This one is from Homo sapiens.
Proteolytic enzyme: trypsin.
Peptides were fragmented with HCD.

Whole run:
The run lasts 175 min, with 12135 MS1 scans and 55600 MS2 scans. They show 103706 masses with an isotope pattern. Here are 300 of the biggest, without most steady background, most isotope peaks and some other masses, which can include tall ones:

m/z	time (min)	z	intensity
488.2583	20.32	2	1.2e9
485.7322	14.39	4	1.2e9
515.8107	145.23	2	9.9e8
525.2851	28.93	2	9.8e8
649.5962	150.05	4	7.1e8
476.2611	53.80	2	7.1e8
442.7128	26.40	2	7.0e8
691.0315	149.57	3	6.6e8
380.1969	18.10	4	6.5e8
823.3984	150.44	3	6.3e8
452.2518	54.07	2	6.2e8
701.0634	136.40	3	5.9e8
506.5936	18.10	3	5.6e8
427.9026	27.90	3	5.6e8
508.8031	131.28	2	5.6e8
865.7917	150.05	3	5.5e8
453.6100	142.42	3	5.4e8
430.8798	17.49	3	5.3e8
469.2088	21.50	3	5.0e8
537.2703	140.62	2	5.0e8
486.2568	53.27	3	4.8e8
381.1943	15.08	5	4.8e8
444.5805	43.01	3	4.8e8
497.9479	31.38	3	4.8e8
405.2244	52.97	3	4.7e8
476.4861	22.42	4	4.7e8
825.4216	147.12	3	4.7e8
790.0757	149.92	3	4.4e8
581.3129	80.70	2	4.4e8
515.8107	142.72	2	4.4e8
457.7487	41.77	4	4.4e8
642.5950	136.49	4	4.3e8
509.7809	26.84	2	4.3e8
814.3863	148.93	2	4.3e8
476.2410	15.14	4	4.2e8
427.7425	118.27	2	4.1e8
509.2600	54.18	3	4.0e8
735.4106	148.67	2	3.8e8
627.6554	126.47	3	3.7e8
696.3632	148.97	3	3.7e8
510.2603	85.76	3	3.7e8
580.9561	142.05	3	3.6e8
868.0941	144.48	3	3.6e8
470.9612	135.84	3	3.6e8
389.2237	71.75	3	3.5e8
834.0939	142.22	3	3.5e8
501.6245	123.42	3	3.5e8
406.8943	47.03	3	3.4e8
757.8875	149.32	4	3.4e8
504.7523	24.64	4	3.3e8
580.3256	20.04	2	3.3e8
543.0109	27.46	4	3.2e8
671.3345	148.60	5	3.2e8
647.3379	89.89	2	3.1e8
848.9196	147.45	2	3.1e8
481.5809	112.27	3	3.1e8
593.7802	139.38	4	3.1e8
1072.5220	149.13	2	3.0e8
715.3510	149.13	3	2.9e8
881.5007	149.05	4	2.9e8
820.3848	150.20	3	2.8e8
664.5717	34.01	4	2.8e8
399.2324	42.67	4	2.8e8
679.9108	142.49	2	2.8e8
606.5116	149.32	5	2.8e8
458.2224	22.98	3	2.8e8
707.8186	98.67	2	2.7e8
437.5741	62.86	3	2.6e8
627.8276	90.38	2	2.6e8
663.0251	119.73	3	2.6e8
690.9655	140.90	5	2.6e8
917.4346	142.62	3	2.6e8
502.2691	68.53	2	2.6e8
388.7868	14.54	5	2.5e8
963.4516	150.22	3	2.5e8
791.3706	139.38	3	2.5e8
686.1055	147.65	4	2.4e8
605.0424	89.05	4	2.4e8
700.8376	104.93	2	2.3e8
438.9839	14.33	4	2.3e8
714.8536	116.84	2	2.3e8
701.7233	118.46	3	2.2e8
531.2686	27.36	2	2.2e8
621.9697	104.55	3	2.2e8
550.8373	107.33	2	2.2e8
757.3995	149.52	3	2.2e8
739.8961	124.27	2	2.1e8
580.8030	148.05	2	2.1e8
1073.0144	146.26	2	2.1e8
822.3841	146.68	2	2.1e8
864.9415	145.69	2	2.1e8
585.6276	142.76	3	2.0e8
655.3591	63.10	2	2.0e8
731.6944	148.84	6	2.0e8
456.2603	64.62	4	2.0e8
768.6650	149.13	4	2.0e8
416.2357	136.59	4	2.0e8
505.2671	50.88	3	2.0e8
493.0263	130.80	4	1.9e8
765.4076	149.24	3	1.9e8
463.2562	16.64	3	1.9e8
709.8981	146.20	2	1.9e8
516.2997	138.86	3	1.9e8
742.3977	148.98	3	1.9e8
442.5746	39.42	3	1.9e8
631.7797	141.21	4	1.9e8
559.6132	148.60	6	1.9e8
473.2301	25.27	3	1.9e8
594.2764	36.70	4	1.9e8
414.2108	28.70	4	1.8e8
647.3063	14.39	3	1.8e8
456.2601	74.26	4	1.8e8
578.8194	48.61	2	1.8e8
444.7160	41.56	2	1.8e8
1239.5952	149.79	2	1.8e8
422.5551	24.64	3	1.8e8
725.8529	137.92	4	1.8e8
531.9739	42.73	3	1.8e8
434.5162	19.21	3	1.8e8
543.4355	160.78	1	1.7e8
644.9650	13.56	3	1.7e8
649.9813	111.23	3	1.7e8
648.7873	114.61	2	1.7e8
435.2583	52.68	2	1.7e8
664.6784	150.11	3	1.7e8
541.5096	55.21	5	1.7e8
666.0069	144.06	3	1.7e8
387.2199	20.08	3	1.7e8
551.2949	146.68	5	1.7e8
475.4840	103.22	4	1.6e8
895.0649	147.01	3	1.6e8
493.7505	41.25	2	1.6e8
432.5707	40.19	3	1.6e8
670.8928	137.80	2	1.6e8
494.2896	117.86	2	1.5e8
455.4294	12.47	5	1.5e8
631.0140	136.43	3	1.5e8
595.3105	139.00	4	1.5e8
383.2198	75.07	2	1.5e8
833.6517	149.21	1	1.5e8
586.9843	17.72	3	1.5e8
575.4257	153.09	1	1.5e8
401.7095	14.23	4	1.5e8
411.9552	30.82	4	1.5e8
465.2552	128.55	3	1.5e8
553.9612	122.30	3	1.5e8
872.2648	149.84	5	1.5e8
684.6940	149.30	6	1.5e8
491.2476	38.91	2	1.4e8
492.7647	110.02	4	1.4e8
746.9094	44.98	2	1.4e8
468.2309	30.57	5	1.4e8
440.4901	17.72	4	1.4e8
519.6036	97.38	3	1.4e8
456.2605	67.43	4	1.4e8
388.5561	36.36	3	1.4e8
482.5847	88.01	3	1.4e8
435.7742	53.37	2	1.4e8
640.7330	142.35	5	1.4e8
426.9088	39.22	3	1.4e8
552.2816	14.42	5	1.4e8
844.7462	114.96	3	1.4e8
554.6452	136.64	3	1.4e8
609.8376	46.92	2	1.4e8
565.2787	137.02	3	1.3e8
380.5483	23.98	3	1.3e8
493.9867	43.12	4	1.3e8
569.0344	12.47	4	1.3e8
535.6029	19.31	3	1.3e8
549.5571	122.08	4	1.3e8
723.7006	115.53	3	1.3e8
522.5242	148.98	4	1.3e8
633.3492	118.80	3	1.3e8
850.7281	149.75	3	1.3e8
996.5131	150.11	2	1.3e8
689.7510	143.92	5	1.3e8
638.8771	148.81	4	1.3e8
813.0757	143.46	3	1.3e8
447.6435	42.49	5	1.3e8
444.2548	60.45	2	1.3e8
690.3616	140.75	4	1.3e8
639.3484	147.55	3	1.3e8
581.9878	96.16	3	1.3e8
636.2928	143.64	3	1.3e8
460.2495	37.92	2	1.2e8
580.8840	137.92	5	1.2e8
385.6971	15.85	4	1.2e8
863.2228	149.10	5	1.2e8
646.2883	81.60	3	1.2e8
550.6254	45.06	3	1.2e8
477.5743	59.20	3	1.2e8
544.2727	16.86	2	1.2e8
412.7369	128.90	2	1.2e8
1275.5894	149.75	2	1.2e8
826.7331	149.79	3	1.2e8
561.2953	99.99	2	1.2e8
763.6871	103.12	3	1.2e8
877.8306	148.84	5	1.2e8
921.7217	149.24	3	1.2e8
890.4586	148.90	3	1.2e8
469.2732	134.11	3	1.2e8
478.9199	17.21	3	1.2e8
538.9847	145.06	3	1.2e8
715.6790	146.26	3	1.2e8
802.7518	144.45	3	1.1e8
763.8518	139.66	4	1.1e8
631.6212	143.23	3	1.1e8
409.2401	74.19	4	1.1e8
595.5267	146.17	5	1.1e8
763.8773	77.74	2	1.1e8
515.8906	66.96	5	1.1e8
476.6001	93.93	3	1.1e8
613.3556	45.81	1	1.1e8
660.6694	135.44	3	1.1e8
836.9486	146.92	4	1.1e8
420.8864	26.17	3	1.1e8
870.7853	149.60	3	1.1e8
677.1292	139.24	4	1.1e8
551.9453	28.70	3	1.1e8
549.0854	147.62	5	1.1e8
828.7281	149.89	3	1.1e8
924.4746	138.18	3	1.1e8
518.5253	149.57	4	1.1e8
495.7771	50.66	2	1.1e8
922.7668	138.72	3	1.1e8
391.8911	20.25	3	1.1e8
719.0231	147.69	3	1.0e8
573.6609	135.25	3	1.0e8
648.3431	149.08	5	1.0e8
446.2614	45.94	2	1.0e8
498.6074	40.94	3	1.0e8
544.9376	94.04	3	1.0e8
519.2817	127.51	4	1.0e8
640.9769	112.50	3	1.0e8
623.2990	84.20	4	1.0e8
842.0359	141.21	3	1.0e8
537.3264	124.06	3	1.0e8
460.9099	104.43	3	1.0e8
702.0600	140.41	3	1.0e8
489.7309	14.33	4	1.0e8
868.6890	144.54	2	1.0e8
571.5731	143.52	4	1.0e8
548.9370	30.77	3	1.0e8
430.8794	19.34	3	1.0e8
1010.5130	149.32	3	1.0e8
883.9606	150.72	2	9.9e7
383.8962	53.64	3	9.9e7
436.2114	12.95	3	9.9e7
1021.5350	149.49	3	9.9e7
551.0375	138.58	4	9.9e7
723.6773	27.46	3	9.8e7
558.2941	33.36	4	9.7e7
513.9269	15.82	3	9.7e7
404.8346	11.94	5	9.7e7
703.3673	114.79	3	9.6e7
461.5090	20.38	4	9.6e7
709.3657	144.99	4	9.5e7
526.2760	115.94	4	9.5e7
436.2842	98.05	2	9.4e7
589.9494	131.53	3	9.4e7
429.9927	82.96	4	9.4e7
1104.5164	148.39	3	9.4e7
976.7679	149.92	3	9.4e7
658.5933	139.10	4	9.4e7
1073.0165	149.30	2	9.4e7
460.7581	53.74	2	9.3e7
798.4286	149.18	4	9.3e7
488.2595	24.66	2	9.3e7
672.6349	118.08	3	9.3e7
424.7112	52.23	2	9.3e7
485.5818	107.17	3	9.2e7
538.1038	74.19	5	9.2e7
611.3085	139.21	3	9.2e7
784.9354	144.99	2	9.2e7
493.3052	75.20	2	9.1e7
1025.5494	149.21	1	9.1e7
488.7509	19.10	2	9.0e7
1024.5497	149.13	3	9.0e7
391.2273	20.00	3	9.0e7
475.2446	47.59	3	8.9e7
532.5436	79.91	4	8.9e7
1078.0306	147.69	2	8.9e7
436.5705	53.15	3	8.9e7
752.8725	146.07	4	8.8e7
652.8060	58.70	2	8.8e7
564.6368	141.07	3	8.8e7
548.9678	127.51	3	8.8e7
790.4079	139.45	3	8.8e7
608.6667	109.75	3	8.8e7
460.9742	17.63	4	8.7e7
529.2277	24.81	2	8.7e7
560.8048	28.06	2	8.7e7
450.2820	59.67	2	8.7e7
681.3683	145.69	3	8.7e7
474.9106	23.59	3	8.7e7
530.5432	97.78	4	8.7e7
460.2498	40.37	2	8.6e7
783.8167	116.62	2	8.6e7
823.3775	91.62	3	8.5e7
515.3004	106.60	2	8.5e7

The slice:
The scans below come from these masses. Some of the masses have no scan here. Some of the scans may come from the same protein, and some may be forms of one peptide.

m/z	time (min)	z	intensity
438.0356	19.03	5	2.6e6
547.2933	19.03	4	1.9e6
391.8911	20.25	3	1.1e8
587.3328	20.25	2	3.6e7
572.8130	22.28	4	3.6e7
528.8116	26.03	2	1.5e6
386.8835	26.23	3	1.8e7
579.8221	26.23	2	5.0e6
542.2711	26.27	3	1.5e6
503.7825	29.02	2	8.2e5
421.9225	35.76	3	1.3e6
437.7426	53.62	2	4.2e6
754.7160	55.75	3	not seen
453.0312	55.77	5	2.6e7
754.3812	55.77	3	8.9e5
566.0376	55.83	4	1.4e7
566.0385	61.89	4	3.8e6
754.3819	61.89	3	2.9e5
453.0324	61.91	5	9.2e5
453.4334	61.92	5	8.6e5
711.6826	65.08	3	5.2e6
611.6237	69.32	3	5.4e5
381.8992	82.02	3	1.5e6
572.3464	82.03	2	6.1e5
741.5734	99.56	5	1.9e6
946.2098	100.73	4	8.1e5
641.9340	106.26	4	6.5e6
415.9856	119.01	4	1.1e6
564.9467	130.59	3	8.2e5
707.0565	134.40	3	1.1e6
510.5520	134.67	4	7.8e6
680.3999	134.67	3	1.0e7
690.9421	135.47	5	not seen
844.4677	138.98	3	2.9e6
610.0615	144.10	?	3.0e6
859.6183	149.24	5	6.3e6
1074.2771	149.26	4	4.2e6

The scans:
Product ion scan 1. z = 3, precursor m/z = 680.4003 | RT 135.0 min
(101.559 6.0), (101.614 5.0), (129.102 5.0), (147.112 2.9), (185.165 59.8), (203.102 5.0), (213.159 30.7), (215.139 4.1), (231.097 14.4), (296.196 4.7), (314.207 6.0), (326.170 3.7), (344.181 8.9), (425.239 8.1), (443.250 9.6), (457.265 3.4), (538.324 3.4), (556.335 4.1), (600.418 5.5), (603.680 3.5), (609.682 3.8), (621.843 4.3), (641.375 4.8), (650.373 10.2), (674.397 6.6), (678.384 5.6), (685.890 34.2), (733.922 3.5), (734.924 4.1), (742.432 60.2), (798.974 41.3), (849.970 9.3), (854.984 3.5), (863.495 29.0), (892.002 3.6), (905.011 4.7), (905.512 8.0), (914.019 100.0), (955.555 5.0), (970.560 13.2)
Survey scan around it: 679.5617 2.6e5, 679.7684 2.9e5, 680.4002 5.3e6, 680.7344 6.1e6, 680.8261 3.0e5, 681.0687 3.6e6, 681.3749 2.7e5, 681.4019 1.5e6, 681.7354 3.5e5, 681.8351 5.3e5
Possible peptides:
  VLTEIIASRTPEELRAIK [near certain, 99%]
From: Annexin A5 (ANXA5, P08758)
Annotation:
ion	m/z
y1-H2O+	129.102
y1+	147.112
a2+	185.165
int TE-CO	203.102
b2+	213.159
int LT	215.139
int TE	231.097
b3-H2O+	296.196
b3+	314.207
int LTE-H2O	326.170
int LTE	344.181
b4-H2O+	425.239
b4+	443.250
int LTEI	457.265
b5-H2O+	538.324
b5+	556.335
y5+	600.418
y16+++	609.682
y11++	650.373
p-H2O+++	674.397
y12++	685.890
y13-NH3++	733.922
y13++	742.432
y14++	798.974
b15++	854.984
y15++	863.495
y16-H2O++	905.011
y16-NH3++	905.512
y16++	914.019
y8+	955.555
y17++	970.560

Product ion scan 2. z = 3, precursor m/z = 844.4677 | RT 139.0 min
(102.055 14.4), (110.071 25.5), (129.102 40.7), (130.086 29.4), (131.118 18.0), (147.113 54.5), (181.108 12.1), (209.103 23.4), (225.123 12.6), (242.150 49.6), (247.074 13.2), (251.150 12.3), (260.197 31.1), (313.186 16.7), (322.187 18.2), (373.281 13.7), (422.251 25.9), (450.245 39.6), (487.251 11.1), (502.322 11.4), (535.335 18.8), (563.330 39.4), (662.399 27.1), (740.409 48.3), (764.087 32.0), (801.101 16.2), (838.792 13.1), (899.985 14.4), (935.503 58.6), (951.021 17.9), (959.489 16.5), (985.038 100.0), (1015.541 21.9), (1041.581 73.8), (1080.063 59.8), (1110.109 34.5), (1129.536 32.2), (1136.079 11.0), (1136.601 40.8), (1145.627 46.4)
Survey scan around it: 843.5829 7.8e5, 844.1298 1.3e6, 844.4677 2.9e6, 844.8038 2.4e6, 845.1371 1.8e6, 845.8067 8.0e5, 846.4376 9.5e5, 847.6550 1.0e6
Possible peptides:
  LQAHLVAQTNLLRNQAEEELIK [near certain, 99%]
From: Myc box-dependent-interacting protein 1 (BIN1, O00499)
Annotation:
ion	m/z
imm. E	102.055
imm. H	110.071
y1-H2O+	129.102
y1-NH3+	130.086
y1+	147.113
int AH-CO	181.108
int AH	209.103
b2-NH3+	225.123
b2+	242.150
int HL	251.150
y2+	260.197
b3+	313.186
int AHL	322.187
y3+	373.281
a4+	422.251
b4+	450.245
y4+	502.322
a5+	535.335
b5+	563.330
b6+	662.399
y19+++	740.409
y20+++	764.087
p-NH3+++	838.792
y15++	899.985
y16++	935.503
b17++	951.021
y17++	985.038
b18++	1015.541
y18++	1041.581
b19++	1080.063
y19++	1110.109
b20++	1136.601
y20++	1145.627

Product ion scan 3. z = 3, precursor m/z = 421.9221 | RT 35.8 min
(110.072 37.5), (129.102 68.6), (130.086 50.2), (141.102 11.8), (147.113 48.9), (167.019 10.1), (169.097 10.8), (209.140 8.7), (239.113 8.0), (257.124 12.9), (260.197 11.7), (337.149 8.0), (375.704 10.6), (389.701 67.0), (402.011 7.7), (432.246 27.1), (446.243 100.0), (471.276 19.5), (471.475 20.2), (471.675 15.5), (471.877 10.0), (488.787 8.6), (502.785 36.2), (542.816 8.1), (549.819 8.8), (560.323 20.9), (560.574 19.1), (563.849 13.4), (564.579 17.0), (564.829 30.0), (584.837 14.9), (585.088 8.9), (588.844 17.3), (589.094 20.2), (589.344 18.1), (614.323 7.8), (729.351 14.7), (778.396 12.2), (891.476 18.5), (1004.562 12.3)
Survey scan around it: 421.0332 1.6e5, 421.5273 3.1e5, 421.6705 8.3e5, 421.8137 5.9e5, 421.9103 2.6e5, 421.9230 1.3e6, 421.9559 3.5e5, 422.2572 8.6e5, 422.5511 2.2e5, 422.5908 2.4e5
Possible peptides:
  HVRQQELLLK [near certain, 99%]
From: GRB10-interacting GYF protein 1 (GIGYF1, O75420)
Annotation:
ion	m/z
imm. H	110.072
y1-H2O+	129.102
y1-NH3+	130.086
y1+	147.113
a2+	209.140
int QQ	257.124
y2+	260.197
b6++	389.701
b7++	446.243
b8++	502.785
y9++	563.849
b6+	778.396
b7+	891.476
b8+	1004.562

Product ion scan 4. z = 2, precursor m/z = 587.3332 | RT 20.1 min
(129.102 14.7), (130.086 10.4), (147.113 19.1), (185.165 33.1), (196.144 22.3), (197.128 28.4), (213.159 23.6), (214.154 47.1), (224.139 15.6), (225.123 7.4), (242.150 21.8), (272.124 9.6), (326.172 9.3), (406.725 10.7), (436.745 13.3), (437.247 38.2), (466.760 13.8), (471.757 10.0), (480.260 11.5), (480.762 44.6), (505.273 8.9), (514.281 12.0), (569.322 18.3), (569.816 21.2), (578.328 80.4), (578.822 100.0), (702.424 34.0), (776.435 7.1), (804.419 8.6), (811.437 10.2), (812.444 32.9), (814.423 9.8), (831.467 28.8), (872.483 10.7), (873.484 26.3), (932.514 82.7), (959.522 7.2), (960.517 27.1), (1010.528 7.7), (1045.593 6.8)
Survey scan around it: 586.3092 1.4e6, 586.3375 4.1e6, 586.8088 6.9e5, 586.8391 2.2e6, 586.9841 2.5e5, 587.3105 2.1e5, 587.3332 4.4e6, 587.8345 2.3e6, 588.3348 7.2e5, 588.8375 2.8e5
Possible peptides:
  QLTEGTRLQK [near certain, 99%]
From: Myc box-dependent-interacting protein 1 (BIN1, O00499)
Annotation:
ion	m/z
y1-H2O+	129.102
y1-NH3+	130.086
y1+	147.113
a2+	214.154
b2-H2O+	224.139
b2-NH3+	225.123
b2+	242.150
b3-NH3+	326.172
y8++	466.760
b9-H2O++	505.273
b9++	514.281
p-H2O++	578.328
p-NH3++	578.822
y6+	702.424
y7+	831.467
y8+	932.514
b9-NH3+	1010.528
y9+	1045.593

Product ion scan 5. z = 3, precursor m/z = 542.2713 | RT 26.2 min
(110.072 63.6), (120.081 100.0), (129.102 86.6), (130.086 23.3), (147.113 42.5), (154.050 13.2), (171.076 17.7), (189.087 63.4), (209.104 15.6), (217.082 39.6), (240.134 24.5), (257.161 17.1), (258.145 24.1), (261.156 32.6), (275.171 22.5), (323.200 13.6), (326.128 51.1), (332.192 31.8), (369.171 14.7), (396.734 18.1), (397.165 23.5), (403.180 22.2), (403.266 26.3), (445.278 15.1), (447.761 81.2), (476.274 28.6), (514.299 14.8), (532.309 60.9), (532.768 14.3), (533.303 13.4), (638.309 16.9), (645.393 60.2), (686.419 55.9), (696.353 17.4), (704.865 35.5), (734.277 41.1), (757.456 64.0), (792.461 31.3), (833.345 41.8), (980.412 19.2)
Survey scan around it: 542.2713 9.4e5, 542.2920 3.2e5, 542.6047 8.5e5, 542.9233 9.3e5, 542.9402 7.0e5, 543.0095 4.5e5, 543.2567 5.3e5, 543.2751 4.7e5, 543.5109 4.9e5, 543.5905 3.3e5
Possible peptides:
  SENC(cam)KDVFIEKQK [near certain, 99%]
From: Amyloid-beta A4 precursor protein-binding family A member 1 (APBA1, Q02410)
Annotation:
ion	m/z
imm. F	120.081
y1-H2O+	129.102
y1-NH3+	130.086
y1+	147.113
a2+	189.087
b2+	217.082
y2-H2O+	257.161
y2-NH3+	258.145
y2+	275.171
y5++	323.200
y6++	396.734
y3+	403.266
y4-H2O+	514.299
y4+	532.309
y5+	645.393
y11-NH3++	696.353
y11++	704.865
b6+	734.277
y6+	792.461
b7+	833.345
b8+	980.412

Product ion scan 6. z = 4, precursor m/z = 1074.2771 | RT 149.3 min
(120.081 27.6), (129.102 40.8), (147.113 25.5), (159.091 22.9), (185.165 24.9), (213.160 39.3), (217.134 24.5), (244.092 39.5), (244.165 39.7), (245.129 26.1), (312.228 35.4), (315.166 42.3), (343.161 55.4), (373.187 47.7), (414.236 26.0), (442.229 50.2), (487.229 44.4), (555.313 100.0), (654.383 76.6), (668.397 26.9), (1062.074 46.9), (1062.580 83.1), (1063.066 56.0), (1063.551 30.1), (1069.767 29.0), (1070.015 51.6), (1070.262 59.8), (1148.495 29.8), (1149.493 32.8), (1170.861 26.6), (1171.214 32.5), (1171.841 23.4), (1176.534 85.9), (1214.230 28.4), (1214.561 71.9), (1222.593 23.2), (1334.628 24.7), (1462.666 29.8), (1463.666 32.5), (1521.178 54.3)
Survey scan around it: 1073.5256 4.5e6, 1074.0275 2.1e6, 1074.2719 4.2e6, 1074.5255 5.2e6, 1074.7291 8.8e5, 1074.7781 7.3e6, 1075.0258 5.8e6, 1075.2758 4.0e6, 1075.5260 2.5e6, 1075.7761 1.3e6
Possible peptides:
  AGDVVLVIPFQNPEEQDEGWLMGVKESDWNQHKELEK [toss-up, 60%]
From: Myc box-dependent-interacting protein 1 (BIN1, O00499), if the peptide is right
Annotation:
ion	m/z
imm. F	120.081
y1-H2O+	129.102
y1+	147.113
imm. W	159.091
int VL-CO	185.165
int VL	213.160
int PF-CO	217.134
b3+	244.092
int PF	245.129
int VVL	312.228
a4+	315.166
b4+	343.161
int PFQ	373.187
a5+	414.236
b5+	442.229
int PFQN	487.229
b6+	555.313
b7+	654.383
p-H2O++++	1069.767
p-NH3++++	1070.015
p-NH3++++ M+1	1070.262
y29+++	1176.534
y30+++	1214.230
y30+++ M+1	1214.561
y22-H2O++	1334.628
y24-H2O++	1463.666

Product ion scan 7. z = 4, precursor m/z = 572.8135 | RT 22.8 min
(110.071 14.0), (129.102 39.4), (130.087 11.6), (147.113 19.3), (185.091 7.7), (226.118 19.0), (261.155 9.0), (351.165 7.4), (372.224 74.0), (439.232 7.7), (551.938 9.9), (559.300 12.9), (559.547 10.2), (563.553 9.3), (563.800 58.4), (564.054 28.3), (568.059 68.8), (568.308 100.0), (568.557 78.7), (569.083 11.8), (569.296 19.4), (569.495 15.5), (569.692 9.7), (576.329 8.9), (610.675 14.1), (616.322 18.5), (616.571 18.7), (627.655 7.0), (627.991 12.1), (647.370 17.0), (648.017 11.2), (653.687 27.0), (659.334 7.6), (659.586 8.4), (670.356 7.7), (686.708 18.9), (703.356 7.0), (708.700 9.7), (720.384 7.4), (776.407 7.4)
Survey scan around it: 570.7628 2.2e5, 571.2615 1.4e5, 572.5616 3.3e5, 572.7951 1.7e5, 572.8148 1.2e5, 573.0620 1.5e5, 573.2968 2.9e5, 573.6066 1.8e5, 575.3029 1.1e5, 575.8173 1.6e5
Possible peptides: unknown

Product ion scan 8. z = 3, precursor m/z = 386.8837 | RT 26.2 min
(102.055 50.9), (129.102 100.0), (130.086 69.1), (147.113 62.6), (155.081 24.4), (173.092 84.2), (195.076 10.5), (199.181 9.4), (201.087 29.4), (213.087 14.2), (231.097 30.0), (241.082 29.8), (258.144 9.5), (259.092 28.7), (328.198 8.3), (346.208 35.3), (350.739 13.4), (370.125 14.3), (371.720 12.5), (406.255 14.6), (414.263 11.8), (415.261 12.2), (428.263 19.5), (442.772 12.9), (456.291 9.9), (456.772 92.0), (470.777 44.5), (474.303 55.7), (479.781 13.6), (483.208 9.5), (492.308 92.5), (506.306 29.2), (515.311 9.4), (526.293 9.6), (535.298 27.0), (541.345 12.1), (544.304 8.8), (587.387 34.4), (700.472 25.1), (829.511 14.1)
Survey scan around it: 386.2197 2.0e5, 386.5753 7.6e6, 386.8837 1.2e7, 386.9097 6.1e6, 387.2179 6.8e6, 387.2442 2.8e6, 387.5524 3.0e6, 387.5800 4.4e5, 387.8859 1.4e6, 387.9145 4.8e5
Possible peptides:
  AEEELIKAQK [near certain, 99%]
From: Myc box-dependent-interacting protein 1 (BIN1, O00499)
Annotation:
ion	m/z
imm. E	102.055
y1-H2O+	129.102
y1-NH3+	130.086
y1+	147.113
a2+	173.092
b2+	201.087
int EE-CO	231.097
int EE-H2O	241.082
y2-NH3+	258.144
int EE	259.092
y3-H2O+	328.198
y3+	346.208
y6++	350.739
y7-H2O++	406.255
y7++	415.261
y4-H2O+	456.291
y8-H2O++	470.777
y4+	474.303
y8++	479.781
y9-H2O++	535.298
y9++	544.304
y5+	587.387
y6+	700.472
y7+	829.511

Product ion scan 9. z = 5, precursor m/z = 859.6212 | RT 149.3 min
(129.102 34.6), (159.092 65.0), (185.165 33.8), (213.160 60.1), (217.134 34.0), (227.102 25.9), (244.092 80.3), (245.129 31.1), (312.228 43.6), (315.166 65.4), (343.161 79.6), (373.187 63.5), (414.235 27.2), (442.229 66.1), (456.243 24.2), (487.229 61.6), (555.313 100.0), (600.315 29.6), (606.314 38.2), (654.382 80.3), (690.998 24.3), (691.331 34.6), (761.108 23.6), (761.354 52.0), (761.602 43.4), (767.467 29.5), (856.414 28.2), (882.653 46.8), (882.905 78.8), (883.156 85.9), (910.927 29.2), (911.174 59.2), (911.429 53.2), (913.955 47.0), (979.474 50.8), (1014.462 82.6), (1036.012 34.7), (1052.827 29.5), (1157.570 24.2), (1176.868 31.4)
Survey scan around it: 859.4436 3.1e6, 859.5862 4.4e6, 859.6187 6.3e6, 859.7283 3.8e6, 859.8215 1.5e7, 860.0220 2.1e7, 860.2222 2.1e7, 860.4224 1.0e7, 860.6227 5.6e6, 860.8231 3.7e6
Possible peptides:
  AGDVVLVIPFQNPEEQDEGWLMGVKESDWNQHKELEK [very likely, 90%]
From: Myc box-dependent-interacting protein 1 (BIN1, O00499)
Annotation:
ion	m/z
y1-H2O+	129.102
imm. W	159.092
int VL-CO	185.165
int VL	213.160
int PF-CO	217.134
int PE	227.102
b3+	244.092
int PF	245.129
int VVL	312.228
a4+	315.166
b4+	343.161
int PFQ	373.187
a5+	414.235
b5+	442.229
int PFQN	487.229
b6+	555.313
y9++	606.314
b7+	654.382
b8+	767.467
y15++	913.955
y16++	979.474
y25+++	1014.462
y17++	1036.012
y19++	1157.570

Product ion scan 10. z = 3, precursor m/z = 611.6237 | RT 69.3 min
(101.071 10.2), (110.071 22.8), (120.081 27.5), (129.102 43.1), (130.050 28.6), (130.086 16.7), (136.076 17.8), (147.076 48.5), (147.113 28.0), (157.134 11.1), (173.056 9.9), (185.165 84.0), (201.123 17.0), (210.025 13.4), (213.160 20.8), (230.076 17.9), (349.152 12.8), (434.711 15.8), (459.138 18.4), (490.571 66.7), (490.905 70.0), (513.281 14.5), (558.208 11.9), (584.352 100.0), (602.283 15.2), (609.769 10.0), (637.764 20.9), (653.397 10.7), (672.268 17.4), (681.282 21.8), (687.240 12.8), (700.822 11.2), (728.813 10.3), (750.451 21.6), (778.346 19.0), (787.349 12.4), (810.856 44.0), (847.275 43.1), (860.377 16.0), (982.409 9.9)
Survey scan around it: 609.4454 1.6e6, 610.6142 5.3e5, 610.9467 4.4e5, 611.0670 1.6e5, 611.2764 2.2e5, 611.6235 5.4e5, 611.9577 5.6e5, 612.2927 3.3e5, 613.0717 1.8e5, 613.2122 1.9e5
Possible peptides:
  LVDYDSARHHYESLQ [likely, 80%]
From: Myc box-dependent-interacting protein 1 (BIN1, O00499), if the peptide is right
Annotation:
ion	m/z
imm. Q	101.071
imm. H	110.071
y1-NH3+	130.050
imm. Y	136.076
y1+	147.076
a2+	185.165
b2+	213.160
b13-H2O++	778.346
b13++	787.349
y13++	810.856

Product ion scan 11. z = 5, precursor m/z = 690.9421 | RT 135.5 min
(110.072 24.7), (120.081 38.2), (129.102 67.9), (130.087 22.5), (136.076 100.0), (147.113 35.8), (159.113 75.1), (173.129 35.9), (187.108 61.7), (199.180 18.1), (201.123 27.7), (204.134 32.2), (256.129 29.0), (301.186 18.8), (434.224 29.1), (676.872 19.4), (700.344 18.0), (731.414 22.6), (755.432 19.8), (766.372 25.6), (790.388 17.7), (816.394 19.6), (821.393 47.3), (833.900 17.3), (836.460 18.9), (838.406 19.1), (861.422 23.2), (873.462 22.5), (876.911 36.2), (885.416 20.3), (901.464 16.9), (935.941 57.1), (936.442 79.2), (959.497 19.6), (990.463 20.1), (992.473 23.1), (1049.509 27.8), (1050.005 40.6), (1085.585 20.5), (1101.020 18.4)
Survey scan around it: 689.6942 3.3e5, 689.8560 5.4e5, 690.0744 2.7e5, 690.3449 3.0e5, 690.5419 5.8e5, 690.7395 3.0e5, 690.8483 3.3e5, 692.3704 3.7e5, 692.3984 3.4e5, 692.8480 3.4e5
Possible peptides:
  VSSLLNRMANYTNLTQGAKEHEEAENITEGK as its M+3 isotope [likely, 65%]
  VSSLLN(deam)RMANYTNLTQGAKEHEEAENITEGK as its M+2 isotope [long shot, 10%]
  VSSLLNRMAN(deam)YTNLTQGAKEHEEAENITEGK as its M+2 isotope [long shot, 10%]
  VSSLLNRMANYTN(deam)LTQGAKEHEEAENITEGK as its M+2 isotope [long shot, 5%]
Deamidation and a 13C precursor both add about 1 Da.
From: Solute carrier family 12 member 6 (SLC12A6, Q9UHW9)
Annotation, assuming the first:
ion	m/z
imm. H	110.072
y1-H2O+	129.102
y1-NH3+	130.087
imm. Y	136.076
y1+	147.113
a2+	159.113
int SL-CO	173.129
b2+	187.108
int SL	201.123
y2+	204.134
b3-H2O+	256.129
y4+	434.224
y7+	790.388
y15++	821.393
y8+	861.422
y16-NH3++	876.911
y16++	885.416
y17++	935.941
y17++ M+1	936.442
b18-NH3++	959.497
y9+	990.463
y18++	992.473
y19++	1049.509
y19++ M+1	1050.005

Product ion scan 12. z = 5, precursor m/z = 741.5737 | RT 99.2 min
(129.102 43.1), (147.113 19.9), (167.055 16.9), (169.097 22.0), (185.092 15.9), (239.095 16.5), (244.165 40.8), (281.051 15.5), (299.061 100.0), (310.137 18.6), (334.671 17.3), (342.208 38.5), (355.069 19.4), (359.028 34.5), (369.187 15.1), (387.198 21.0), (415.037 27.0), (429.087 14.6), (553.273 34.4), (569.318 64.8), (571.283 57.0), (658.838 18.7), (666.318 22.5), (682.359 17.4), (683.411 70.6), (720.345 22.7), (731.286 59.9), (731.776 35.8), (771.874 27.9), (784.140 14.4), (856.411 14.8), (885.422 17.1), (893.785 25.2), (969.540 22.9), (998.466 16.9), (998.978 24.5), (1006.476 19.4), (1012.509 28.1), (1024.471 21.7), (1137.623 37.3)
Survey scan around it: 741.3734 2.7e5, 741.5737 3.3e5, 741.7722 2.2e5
Possible peptides:
  GNKSPSPPDGSPAATPEIRVN(deam)HEPEPAGGATPGATLPK as its M+1 isotope [likely, 70%]
  GNKSPSPPDGSPAATPEIRVNHEPEPAGGATPGATLPK as its M+2 isotope [long shot, 20%]
Deamidation and a 13C precursor both add about 1 Da.
From: Myc box-dependent-interacting protein 1 (BIN1, O00499)
Annotation, assuming the first:
ion	m/z
y1-H2O+	129.102
y1+	147.113
int PA	169.097
int SP	185.092
y2+	244.165
int PPD	310.137
b7++	334.671
y7++	342.208
b4-H2O+	369.187
b4+	387.198
b6-H2O+	553.273
y13++	569.318
b6+	571.283
y15++	682.359
y7+	683.411
y27+++	893.785
y11+	969.540
y31+++	1012.509
b11+	1024.471
y13+	1137.623

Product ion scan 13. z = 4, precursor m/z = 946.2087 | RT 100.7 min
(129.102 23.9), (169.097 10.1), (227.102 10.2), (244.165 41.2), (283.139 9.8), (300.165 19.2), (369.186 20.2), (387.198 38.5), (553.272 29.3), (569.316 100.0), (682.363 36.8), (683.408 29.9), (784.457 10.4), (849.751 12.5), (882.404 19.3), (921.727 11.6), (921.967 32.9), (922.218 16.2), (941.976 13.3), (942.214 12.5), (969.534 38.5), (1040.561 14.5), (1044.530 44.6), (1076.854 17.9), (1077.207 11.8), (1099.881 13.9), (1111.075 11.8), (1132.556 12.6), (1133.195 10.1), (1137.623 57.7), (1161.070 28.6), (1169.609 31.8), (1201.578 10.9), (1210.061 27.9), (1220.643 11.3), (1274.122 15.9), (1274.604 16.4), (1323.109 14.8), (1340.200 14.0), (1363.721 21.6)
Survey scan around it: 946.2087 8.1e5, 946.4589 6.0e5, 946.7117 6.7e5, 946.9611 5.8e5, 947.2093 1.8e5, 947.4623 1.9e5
Possible peptides:
  GNKSPSPPDGS(ph)PAATPEIRVNHEPEPAGGATPGATLPK [long shot, 35%]
  GNKSPS(ph)PPDGSPAATPEIRVNHEPEPAGGATPGATLPK [long shot, 35%]
  GNKSPSPPDGSPAAT(ph)PEIRVNHEPEPAGGATPGATLPK [long shot, 5%]
Localization is not certain.
From: Myc box-dependent-interacting protein 1 (BIN1, O00499), if the peptide is right
Annotation, assuming the first:
ion	m/z
y1-H2O+	129.102
int PA	169.097
int PE	227.102
y2+	244.165
b3-NH3+	283.139
b3+	300.165
b4-H2O+	369.186
b4+	387.198
b6-H2O+	553.272
y13++	569.316
y15++	682.363
y7+	683.408
y8+	784.457
b25+++	882.404
y19++	921.967
y11+	969.534
y13+	1137.623
b23-H3PO4++	1161.070
y23++	1169.609
b23++	1210.061
b25-H3PO4++	1274.122
b25++	1323.109
y15+	1363.721

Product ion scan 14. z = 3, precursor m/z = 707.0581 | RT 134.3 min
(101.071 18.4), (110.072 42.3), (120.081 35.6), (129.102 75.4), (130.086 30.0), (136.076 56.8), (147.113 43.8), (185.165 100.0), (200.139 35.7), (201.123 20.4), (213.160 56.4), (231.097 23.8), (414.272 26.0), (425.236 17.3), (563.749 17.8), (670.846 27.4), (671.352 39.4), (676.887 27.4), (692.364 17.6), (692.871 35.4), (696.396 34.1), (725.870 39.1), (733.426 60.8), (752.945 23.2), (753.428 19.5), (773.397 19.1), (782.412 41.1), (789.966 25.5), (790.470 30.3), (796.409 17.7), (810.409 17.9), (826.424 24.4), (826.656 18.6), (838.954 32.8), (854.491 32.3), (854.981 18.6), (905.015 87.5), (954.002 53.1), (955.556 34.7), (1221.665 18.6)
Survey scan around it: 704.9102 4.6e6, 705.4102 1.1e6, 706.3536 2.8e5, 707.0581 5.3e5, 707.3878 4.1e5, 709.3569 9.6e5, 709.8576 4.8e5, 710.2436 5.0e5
Against scan 1, the neutral mass is about 79.97 Da heavier. Recurring here: scan 1's b2+, y1+ and y8+. Moved by the same mass, divided by the ion's charge: that scan's y12++ to 725.870, y13++ to 782.412, y14++ to 838.954, y16++ to 954.002.
Possible peptides:
  VLTEIIASRT(ph)PEELRAIK [toss-up, 60%]
  VLTEIIAS(ph)RTPEELRAIK [long shot, 30%]
Localization is not certain.
From: Annexin A5 (ANXA5, P08758)
Annotation, assuming the first:
ion	m/z
y1-H2O+	129.102
y1-NH3+	130.086
y1+	147.113
a2+	185.165
b2+	213.160
int TE	231.097
b4-H2O+	425.236
y12-H3PO4++	676.887
y12++	725.870
y13-H3PO4++	733.426
y13++	782.412
y14-H3PO4++	789.966
y14-H3PO4++ M+1	790.470
y14++	838.954
y15-H3PO4++	854.491
y16-H3PO4++	905.015
y16++	954.002
y8+	955.556

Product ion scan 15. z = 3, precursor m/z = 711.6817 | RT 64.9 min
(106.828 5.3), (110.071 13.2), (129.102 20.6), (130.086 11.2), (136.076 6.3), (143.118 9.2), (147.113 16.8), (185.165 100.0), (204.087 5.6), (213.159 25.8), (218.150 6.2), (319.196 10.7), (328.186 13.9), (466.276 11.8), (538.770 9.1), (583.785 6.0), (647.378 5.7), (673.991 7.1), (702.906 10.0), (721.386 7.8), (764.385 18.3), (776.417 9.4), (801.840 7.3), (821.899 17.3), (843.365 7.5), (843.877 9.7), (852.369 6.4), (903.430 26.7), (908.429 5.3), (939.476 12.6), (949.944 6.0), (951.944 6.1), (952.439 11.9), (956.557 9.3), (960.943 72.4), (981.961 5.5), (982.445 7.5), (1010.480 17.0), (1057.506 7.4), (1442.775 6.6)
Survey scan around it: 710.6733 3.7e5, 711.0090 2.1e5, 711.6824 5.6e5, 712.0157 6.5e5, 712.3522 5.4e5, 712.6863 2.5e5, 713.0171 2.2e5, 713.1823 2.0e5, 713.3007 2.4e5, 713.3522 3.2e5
Possible peptides:
  LVDYDSARHHYESLQTAK [near certain, 99%]
From: Myc box-dependent-interacting protein 1 (BIN1, O00499)
Annotation:
ion	m/z
imm. H	110.071
y1-H2O+	129.102
y1-NH3+	130.086
imm. Y	136.076
y1+	147.113
a2+	185.165
b2+	213.159
y2+	218.150
y3+	319.196
b3+	328.186
y9++	538.770
y17+++	673.991
y13++	764.385
y7+	776.417
y14++	821.899
y15++	903.430
y8+	939.476
b16-NH3++	949.944
y16-H2O++	951.944
y16-NH3++	952.439
y16++	960.943
y17++	1010.480
b9+	1057.506

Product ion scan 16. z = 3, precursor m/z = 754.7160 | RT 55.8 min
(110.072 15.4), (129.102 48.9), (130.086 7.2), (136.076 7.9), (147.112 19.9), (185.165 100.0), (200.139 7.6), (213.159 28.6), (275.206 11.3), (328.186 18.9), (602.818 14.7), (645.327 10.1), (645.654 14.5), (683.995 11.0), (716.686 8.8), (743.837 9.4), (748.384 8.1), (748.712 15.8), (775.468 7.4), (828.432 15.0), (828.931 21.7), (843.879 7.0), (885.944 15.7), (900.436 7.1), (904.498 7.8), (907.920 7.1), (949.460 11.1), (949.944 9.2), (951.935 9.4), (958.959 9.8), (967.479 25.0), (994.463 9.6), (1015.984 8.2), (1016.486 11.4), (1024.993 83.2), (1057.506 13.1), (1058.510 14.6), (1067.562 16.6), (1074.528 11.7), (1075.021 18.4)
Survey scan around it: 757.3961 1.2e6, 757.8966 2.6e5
Possible peptides:
  LVDYDSARHHYESLQTAKK as its M+1 isotope [near certain, 99%]
From: Myc box-dependent-interacting protein 1 (BIN1, O00499)
Annotation:
ion	m/z
imm. H	110.072
y1-H2O+	129.102
y1-NH3+	130.086
imm. Y	136.076
y1+	147.112
a2+	185.165
int AK	200.139
b2+	213.159
y2+	275.206
b3+	328.186
y10++	602.818
y18+++	716.686
b12++	743.837
p-H2O+++	748.384
p-NH3+++	748.712
y7+	775.468
y14++	828.432
y14++ M+1	828.931
y15++	885.944
y8+	904.498
b15++	907.920
b16-NH3++	949.944
y16-NH3++	958.959
y16++	967.479
y17-H2O++	1015.984
y17-NH3++	1016.486
y17++	1024.993
b9+	1057.506
b9+ M+1	1058.510
y9+	1067.562
y18++	1074.528
y18++ M+1	1075.021

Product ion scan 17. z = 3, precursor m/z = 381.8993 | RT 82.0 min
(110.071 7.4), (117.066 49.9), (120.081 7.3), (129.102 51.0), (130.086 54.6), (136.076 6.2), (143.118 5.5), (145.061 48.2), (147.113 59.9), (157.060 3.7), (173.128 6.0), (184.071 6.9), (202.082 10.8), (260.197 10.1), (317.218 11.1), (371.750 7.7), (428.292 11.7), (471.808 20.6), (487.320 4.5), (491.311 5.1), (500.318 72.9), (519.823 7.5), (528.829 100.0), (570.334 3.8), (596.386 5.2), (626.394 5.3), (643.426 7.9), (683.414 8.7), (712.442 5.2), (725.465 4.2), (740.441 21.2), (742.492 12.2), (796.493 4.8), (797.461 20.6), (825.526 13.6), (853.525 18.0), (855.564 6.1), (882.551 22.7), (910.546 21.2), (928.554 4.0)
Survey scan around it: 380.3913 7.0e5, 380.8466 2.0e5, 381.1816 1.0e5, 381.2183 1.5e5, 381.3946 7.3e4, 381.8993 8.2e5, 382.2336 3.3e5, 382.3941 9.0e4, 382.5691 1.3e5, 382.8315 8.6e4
Possible peptides:
  SGGSLVRGLGLK [near certain, 99%]
From: GRB10-interacting GYF protein 1 (GIGYF1, O75420)
Annotation:
ion	m/z
a2+	117.066
y1-H2O+	129.102
y1-NH3+	130.086
b2+	145.061
y1+	147.113
b3-H2O+	184.071
b3+	202.082
y2+	260.197
y3+	317.218
y7++	371.750
y8++	428.292
y9++	471.808
y5+	487.320
y10-H2O++	491.311
y10++	500.318
y11-H2O++	519.823
y11++	528.829
y6-NH3+	626.394
y6+	643.426
y7-NH3+	725.465
y7+	742.492

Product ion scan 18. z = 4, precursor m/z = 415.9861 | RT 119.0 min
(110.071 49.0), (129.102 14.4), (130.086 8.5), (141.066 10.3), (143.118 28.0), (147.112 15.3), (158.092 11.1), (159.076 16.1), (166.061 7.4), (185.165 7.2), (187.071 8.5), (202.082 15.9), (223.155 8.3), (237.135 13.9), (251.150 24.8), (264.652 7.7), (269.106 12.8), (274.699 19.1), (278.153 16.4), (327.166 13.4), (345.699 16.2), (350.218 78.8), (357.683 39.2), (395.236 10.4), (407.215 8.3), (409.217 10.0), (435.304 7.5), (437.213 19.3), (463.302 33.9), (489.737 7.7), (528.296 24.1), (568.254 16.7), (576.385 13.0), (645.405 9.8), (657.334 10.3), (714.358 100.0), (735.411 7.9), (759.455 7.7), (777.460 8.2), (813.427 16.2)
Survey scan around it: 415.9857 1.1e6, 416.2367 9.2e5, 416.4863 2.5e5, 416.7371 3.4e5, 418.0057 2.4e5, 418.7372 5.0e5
Possible peptides:
  IVHILSNAVGEIHMK [near certain, 99%]
From: Amyloid-beta A4 precursor protein-binding family A member 1 (APBA1, Q02410)
Annotation:
ion	m/z
imm. H	110.071
y1-H2O+	129.102
y1-NH3+	130.086
y1+	147.112
int GE-CO	159.076
a2+	185.165
int GE	187.071
int SN	202.082
int HI-CO	223.155
int VH	237.135
int HI	251.150
y4++	264.652
int HM	269.106
y2+	278.153
b3+	350.218
y6++	357.683
y7++	407.215
a4+	435.304
int GEIH	437.213
b4+	463.302
y4+	528.296
b5+	576.385
b6-H2O+	645.405
y5+	657.334
y6+	714.358
b7-H2O+	759.455
b7+	777.460
y7+	813.427

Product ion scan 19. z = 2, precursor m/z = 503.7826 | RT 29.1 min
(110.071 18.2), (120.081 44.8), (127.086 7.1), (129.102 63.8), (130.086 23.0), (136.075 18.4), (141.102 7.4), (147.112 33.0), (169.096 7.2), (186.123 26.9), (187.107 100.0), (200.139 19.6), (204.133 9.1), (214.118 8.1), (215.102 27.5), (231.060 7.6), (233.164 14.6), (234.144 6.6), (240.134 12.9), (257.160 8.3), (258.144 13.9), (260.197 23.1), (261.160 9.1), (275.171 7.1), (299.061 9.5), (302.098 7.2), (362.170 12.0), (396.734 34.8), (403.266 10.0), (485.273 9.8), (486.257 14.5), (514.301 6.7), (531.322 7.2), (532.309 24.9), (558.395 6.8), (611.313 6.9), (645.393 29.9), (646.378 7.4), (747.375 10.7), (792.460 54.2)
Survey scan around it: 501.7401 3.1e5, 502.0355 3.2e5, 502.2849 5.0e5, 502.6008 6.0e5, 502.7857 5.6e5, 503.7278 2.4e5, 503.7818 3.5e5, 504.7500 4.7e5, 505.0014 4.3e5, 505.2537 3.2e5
Compared with scan 5, the neutral mass is about 618.24 Da lighter. The peaks in common include that scan's y1+, y2+, y3+, y4+, y5+, y6+ and y6++. Moved by the same mass: scan 5's b7+ to 215.102 (b2+ here), b8+ to 362.170 (b3+ here).
Possible peptides:
  DVFIEKQK [near certain, 99%]
From: Amyloid-beta A4 precursor protein-binding family A member 1 (APBA1, Q02410)
Annotation:
ion	m/z
imm. F	120.081
y1-H2O+	129.102
y1-NH3+	130.086
y1+	147.112
a2+	187.107
b2+	215.102
int FI-CO	233.164
y2-H2O+	257.160
y2-NH3+	258.144
int FI	261.160
y2+	275.171
b3+	362.170
y6++	396.734
y3+	403.266
y4-H2O+	514.301
y4+	532.309
y5+	645.393
y6+	792.460

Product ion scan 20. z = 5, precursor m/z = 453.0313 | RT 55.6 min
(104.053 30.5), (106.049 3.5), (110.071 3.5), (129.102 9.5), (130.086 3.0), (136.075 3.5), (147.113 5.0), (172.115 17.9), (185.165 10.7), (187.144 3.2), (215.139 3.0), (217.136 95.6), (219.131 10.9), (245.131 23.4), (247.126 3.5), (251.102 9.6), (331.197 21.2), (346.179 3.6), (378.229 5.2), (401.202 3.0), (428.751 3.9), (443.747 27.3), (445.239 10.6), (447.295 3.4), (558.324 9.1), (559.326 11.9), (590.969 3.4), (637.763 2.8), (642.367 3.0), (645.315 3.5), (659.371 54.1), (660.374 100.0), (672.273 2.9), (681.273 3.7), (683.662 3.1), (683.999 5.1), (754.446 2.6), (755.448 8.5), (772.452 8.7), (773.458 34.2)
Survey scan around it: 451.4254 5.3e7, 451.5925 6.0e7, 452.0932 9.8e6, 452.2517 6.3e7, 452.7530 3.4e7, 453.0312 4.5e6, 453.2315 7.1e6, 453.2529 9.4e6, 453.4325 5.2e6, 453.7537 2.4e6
Possible peptides:
  LVDYDSARHHYESLQTAKK [very likely, 90%]
From: Myc box-dependent-interacting protein 1 (BIN1, O00499)
Annotation:
ion	m/z
imm. H	110.071
y1-H2O+	129.102
y1-NH3+	130.086
imm. Y	136.075
y1+	147.113
a2+	185.165
y8-H2O++	443.747
y4+	447.295
y5-NH3+	558.324
y15+++	590.969
y16+++	645.315
y17+++	683.662
y17+++ M+1	683.999

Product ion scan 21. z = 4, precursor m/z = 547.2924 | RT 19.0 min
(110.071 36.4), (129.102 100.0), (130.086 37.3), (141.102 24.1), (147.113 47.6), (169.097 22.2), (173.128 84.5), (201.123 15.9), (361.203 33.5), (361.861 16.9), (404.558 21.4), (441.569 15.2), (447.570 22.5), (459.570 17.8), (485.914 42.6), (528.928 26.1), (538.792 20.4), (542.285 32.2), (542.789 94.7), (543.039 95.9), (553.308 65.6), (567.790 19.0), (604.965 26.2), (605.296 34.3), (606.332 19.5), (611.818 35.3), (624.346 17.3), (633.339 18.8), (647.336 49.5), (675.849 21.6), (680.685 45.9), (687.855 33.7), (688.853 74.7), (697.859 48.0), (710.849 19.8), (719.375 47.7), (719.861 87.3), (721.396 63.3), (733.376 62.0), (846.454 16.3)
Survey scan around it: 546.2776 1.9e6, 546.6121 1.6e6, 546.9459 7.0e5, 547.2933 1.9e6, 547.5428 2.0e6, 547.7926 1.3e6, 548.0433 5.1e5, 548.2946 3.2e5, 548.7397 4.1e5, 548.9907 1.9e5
Possible peptides:
  LEGGGERRGAPAAATAPAPTAHK [very likely, 90%]
From: Histone H1.10 (H1-10, Q92522)
Annotation:
ion	m/z
imm. H	110.071
y1-H2O+	129.102
y1-NH3+	130.086
int AP-CO	141.102
y1+	147.113
int AP	169.097
y7++	361.203
p-H2O++++	542.789
p-NH3++++	543.039
y5+	553.308
b12-NH3++	567.790
y6-H2O+	606.332
b13++	611.818
y6+	624.346
b14++	647.336
b22+++	680.685
b15-H2O++	688.853
b15++	697.859
y7+	721.396
b16++	733.376

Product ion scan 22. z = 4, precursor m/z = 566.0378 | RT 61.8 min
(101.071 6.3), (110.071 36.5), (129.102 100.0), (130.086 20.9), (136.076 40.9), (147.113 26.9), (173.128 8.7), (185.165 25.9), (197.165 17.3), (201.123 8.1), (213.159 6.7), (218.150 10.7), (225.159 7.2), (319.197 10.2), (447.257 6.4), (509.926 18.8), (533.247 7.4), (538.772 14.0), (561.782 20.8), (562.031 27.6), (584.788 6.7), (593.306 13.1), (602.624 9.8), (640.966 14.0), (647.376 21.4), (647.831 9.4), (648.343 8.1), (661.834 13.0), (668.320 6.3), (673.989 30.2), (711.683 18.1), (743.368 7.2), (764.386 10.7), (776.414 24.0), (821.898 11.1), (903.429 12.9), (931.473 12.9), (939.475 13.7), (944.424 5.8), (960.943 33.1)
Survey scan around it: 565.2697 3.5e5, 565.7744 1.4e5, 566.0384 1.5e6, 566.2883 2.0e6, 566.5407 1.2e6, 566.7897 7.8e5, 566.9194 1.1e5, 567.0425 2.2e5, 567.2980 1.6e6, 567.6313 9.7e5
Against scan 15, the neutral mass is about 128.10 Da heavier. Shared peaks include scan 15's y7+, y8+, y9++, y13++, y14++, y15++, y16++ and y17+++.
Possible peptides:
  KLVDYDSARHHYESLQTAK [near certain, 99%]
From: Myc box-dependent-interacting protein 1 (BIN1, O00499)
Annotation:
ion	m/z
imm. Q	101.071
imm. H	110.071
y1-H2O+	129.102
y1-NH3+	130.086
imm. Y	136.076
y1+	147.113
int LV-CO	185.165
y2-NH3+	201.123
int LV	213.159
y2+	218.150
b2-NH3+	225.159
y3+	319.197
y4+	447.257
y13+++	509.926
y9++	538.772
p-NH3++++	561.782
p-NH3++++ M+1	562.031
b10-NH3++	584.788
b10++	593.306
y15+++	602.624
y16+++	640.966
y6+	647.376
b11++	661.834
y17+++	673.989
y18+++	711.683
b12++	743.368
y13++	764.386
y7+	776.414
y14++	821.898
y15++	903.429
y8+	939.475
y16++	960.943

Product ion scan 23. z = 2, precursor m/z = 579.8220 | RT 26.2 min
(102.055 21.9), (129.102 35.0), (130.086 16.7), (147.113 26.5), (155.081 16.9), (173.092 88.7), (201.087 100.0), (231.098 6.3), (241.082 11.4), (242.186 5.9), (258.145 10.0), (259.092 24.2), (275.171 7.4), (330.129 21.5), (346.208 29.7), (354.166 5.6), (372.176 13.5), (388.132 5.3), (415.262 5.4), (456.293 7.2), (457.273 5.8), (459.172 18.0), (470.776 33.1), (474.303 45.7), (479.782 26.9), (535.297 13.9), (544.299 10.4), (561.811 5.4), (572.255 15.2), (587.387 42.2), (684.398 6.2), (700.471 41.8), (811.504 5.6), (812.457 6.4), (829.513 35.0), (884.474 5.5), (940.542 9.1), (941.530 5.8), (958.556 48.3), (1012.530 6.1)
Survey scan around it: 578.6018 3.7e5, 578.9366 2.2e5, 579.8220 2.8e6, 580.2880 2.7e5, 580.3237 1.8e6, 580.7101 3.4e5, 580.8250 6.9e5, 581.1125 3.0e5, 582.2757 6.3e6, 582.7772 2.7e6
Same neutral mass as scan 8, at another charge and at about the same time. The peaks in common include scan 8's y3+, y4+, y5+, y6+, y7+, y7++, y8++ and y9++.
Possible peptides:
  AEEELIKAQK [near certain, 99%]
From: Myc box-dependent-interacting protein 1 (BIN1, O00499)
Annotation:
ion	m/z
imm. E	102.055
y1-H2O+	129.102
y1-NH3+	130.086
y1+	147.113
a2+	173.092
b2+	201.087
int EE-CO	231.098
int EE-H2O	241.082
int IK	242.186
y2-NH3+	258.145
int EE	259.092
y2+	275.171
b3+	330.129
y3+	346.208
int EEL-H2O	354.166
int EEL	372.176
int EEE	388.132
y7++	415.262
y4-H2O+	456.293
y4-NH3+	457.273
b4+	459.172
y8-H2O++	470.776
y4+	474.303
y8++	479.782
y9-H2O++	535.297
y9++	544.299
b5+	572.255
y5+	587.387
y6+	700.471
y7-H2O+	811.504
y7+	829.513
b8+	884.474
y8-H2O+	940.542
y8-NH3+	941.530
y8+	958.556
b9+	1012.530

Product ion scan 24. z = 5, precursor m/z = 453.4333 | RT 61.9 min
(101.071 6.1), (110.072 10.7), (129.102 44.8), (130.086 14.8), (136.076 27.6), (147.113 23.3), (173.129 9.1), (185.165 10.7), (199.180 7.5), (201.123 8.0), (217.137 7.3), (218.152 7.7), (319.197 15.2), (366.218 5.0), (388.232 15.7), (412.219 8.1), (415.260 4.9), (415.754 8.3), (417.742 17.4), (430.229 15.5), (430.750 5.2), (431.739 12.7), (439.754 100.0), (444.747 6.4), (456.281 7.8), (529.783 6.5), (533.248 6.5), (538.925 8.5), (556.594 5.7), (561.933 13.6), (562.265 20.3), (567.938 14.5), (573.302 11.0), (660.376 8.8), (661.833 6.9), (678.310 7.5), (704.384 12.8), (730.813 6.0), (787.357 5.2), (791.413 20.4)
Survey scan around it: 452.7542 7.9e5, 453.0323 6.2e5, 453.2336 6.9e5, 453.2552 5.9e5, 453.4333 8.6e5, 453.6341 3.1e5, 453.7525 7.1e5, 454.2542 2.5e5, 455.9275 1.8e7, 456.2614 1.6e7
Possible peptides:
  KLVDYDSARHHYESLQTAK as its M+2 isotope [very likely, 90%]
From: Myc box-dependent-interacting protein 1 (BIN1, O00499)
Annotation:
ion	m/z
imm. Q	101.071
imm. H	110.072
y1-H2O+	129.102
y1-NH3+	130.086
imm. Y	136.076
y1+	147.113
y2-NH3+	201.123
y2+	218.152
y3+	319.197
y4-NH3+	430.229
b4+	456.281
b13+++	538.925
b14+++	567.938
b11++	661.833

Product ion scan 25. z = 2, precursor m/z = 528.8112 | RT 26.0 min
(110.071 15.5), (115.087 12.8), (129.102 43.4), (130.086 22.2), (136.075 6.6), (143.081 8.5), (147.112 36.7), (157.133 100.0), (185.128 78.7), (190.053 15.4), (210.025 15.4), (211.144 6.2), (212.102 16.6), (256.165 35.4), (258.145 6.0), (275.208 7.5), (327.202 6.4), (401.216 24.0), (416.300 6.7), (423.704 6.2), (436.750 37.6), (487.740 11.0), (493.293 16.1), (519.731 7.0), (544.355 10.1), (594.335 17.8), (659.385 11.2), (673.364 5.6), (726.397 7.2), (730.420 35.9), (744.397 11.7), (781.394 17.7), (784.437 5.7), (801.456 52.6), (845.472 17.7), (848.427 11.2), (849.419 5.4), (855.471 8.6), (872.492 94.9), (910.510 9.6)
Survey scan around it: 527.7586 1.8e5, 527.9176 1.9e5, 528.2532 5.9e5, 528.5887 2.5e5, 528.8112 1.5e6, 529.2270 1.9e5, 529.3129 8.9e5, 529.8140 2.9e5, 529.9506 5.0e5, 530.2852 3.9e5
Possible peptides:
  ALAAADRLQK [near certain, 99%]
From: Ubiquitin-like modifier-activating enzyme ATG7 (ATG7, O95352)
Annotation:
ion	m/z
int AA-CO	115.087
y1-H2O+	129.102
y1-NH3+	130.086
int AA	143.081
y1+	147.112
a2+	157.133
b2+	185.128
b3+	256.165
y2-NH3+	258.145
b4+	327.202
y8++	436.750
y9++	493.293
y4+	544.355
y5+	659.385
y6+	730.420
y7-NH3+	784.437
y7+	801.456
y8-NH3+	855.471
y8+	872.492
b9+	910.510

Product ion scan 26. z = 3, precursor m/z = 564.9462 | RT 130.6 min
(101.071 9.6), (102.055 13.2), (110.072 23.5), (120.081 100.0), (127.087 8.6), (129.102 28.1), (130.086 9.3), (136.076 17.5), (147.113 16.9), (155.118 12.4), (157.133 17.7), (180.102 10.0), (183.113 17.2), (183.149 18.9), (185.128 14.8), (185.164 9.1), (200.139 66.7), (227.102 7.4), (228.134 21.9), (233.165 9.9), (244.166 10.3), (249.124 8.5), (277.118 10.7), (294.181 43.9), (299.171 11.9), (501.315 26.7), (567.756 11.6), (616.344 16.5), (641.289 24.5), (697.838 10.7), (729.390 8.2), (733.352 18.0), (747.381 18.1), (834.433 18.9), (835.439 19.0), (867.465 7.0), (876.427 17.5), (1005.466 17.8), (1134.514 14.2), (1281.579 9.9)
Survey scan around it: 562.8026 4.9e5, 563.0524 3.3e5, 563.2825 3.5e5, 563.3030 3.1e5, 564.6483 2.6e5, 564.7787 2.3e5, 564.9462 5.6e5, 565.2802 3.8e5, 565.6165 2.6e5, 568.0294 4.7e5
Possible peptides:
  NLALFEEEMDTRPK [near certain, 99%]
From: Solute carrier family 12 member 6 (SLC12A6, Q9UHW9)
Annotation:
ion	m/z
imm. E	102.055
imm. F	120.081
y1-H2O+	129.102
y1-NH3+	130.086
y1+	147.113
int LA-CO	157.133
int LA	185.128
a2+	200.139
b2+	228.134
y2+	244.166
int FE-CO	249.124
int FE	277.118
b3+	299.171
y4+	501.315
y9++	567.756
y5+	616.344
y10++	641.289
y11++	697.838
y12++	733.352
y6+	747.381
y7+	876.427
y8+	1005.466
y9+	1134.514
y10+	1281.579

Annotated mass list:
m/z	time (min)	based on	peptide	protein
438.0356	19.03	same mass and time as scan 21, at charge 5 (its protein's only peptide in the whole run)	LEGGGERRGAPAAATAPAPTAHK	H1-10 (rests on one peptide)
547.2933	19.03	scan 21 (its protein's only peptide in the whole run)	LEGGGERRGAPAAATAPAPTAHK	H1-10 (rests on one peptide)
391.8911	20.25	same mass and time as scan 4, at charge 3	QLTEGTRLQK	BIN1
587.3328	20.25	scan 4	QLTEGTRLQK	BIN1
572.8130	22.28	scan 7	unassigned	-
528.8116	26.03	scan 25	ALAAADRLQK	ATG7
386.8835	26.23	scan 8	AEEELIKAQK	BIN1
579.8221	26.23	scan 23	AEEELIKAQK	BIN1
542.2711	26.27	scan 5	SENC(cam)KDVFIEKQK	APBA1
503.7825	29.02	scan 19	DVFIEKQK	APBA1
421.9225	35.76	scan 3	HVRQQELLLK	GIGYF1
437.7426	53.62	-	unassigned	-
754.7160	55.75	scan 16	LVDYDSARHHYESLQTAKK as its M+1 isotope	BIN1
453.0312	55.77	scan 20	LVDYDSARHHYESLQTAKK	BIN1
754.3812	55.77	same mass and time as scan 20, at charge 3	LVDYDSARHHYESLQTAKK	BIN1
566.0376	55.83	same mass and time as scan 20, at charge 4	LVDYDSARHHYESLQTAKK	BIN1
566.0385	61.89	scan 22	KLVDYDSARHHYESLQTAK	BIN1
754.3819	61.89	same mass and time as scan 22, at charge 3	KLVDYDSARHHYESLQTAK	BIN1
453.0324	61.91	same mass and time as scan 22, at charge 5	KLVDYDSARHHYESLQTAK	BIN1
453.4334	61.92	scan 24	KLVDYDSARHHYESLQTAK as its M+2 isotope	BIN1
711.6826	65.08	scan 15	LVDYDSARHHYESLQTAK	BIN1
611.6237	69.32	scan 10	LVDYDSARHHYESLQ (uncertain)	BIN1, if the peptide is right
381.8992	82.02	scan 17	SGGSLVRGLGLK	GIGYF1
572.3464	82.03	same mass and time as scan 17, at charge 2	SGGSLVRGLGLK	GIGYF1
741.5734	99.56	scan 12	GNKSPSPPDGSPAATPEIRVN(deam)HEPEPAGGATPGATLPK as its M+1 isotope (uncertain)	BIN1
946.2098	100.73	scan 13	GNKSPSPPDGS(ph)PAATPEIRVNHEPEPAGGATPGATLPK (only a guess)	BIN1, if the peptide is right
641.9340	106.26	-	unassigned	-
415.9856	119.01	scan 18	IVHILSNAVGEIHMK	APBA1
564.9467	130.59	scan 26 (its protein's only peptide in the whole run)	NLALFEEEMDTRPK	SLC12A6 (rests on one peptide)
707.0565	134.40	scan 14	VLTEIIASRT(ph)PEELRAIK (site uncertain)	ANXA5
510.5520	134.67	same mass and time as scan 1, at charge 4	VLTEIIASRTPEELRAIK	ANXA5
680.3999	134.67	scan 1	VLTEIIASRTPEELRAIK	ANXA5
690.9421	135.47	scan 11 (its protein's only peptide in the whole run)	VSSLLNRMANYTNLTQGAKEHEEAENITEGK as its M+3 isotope (uncertain)	SLC12A6 (rests on one peptide)
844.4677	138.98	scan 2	LQAHLVAQTNLLRNQAEEELIK	BIN1
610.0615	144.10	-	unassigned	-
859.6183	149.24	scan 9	AGDVVLVIPFQNPEEQDEGWLMGVKESDWNQHKELEK	BIN1
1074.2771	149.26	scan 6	AGDVVLVIPFQNPEEQDEGWLMGVKESDWNQHKELEK (uncertain)	BIN1, if the peptide is right

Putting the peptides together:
- Scans 2, 4, 8, 9, 12, 15, 16, 20, 22, 23 and 24: 8 peptides of Myc box-dependent-interacting protein 1 (BIN1, O00499). These scans cover residues 54-63, 146-165, 190-214, 293-330 and 543-579 of its 593 residues. Scans 6, 10 and 13 may belong here too.
- Scans 3 and 17: 2 peptides of GRB10-interacting GYF protein 1 (GIGYF1, O75420). These scans cover residues 731-740 and 847-858 of its 1035 residues.
- Scans 5, 18 and 19: 3 peptides of Amyloid-beta A4 precursor protein-binding family A member 1 (APBA1, Q02410). These scans cover residues 651-663 and 804-818 of its 837 residues.
- Scans 11 and 26: 2 peptides of Solute carrier family 12 member 6 (SLC12A6, Q9UHW9). These scans cover residues 132-176 of its 1150 residues.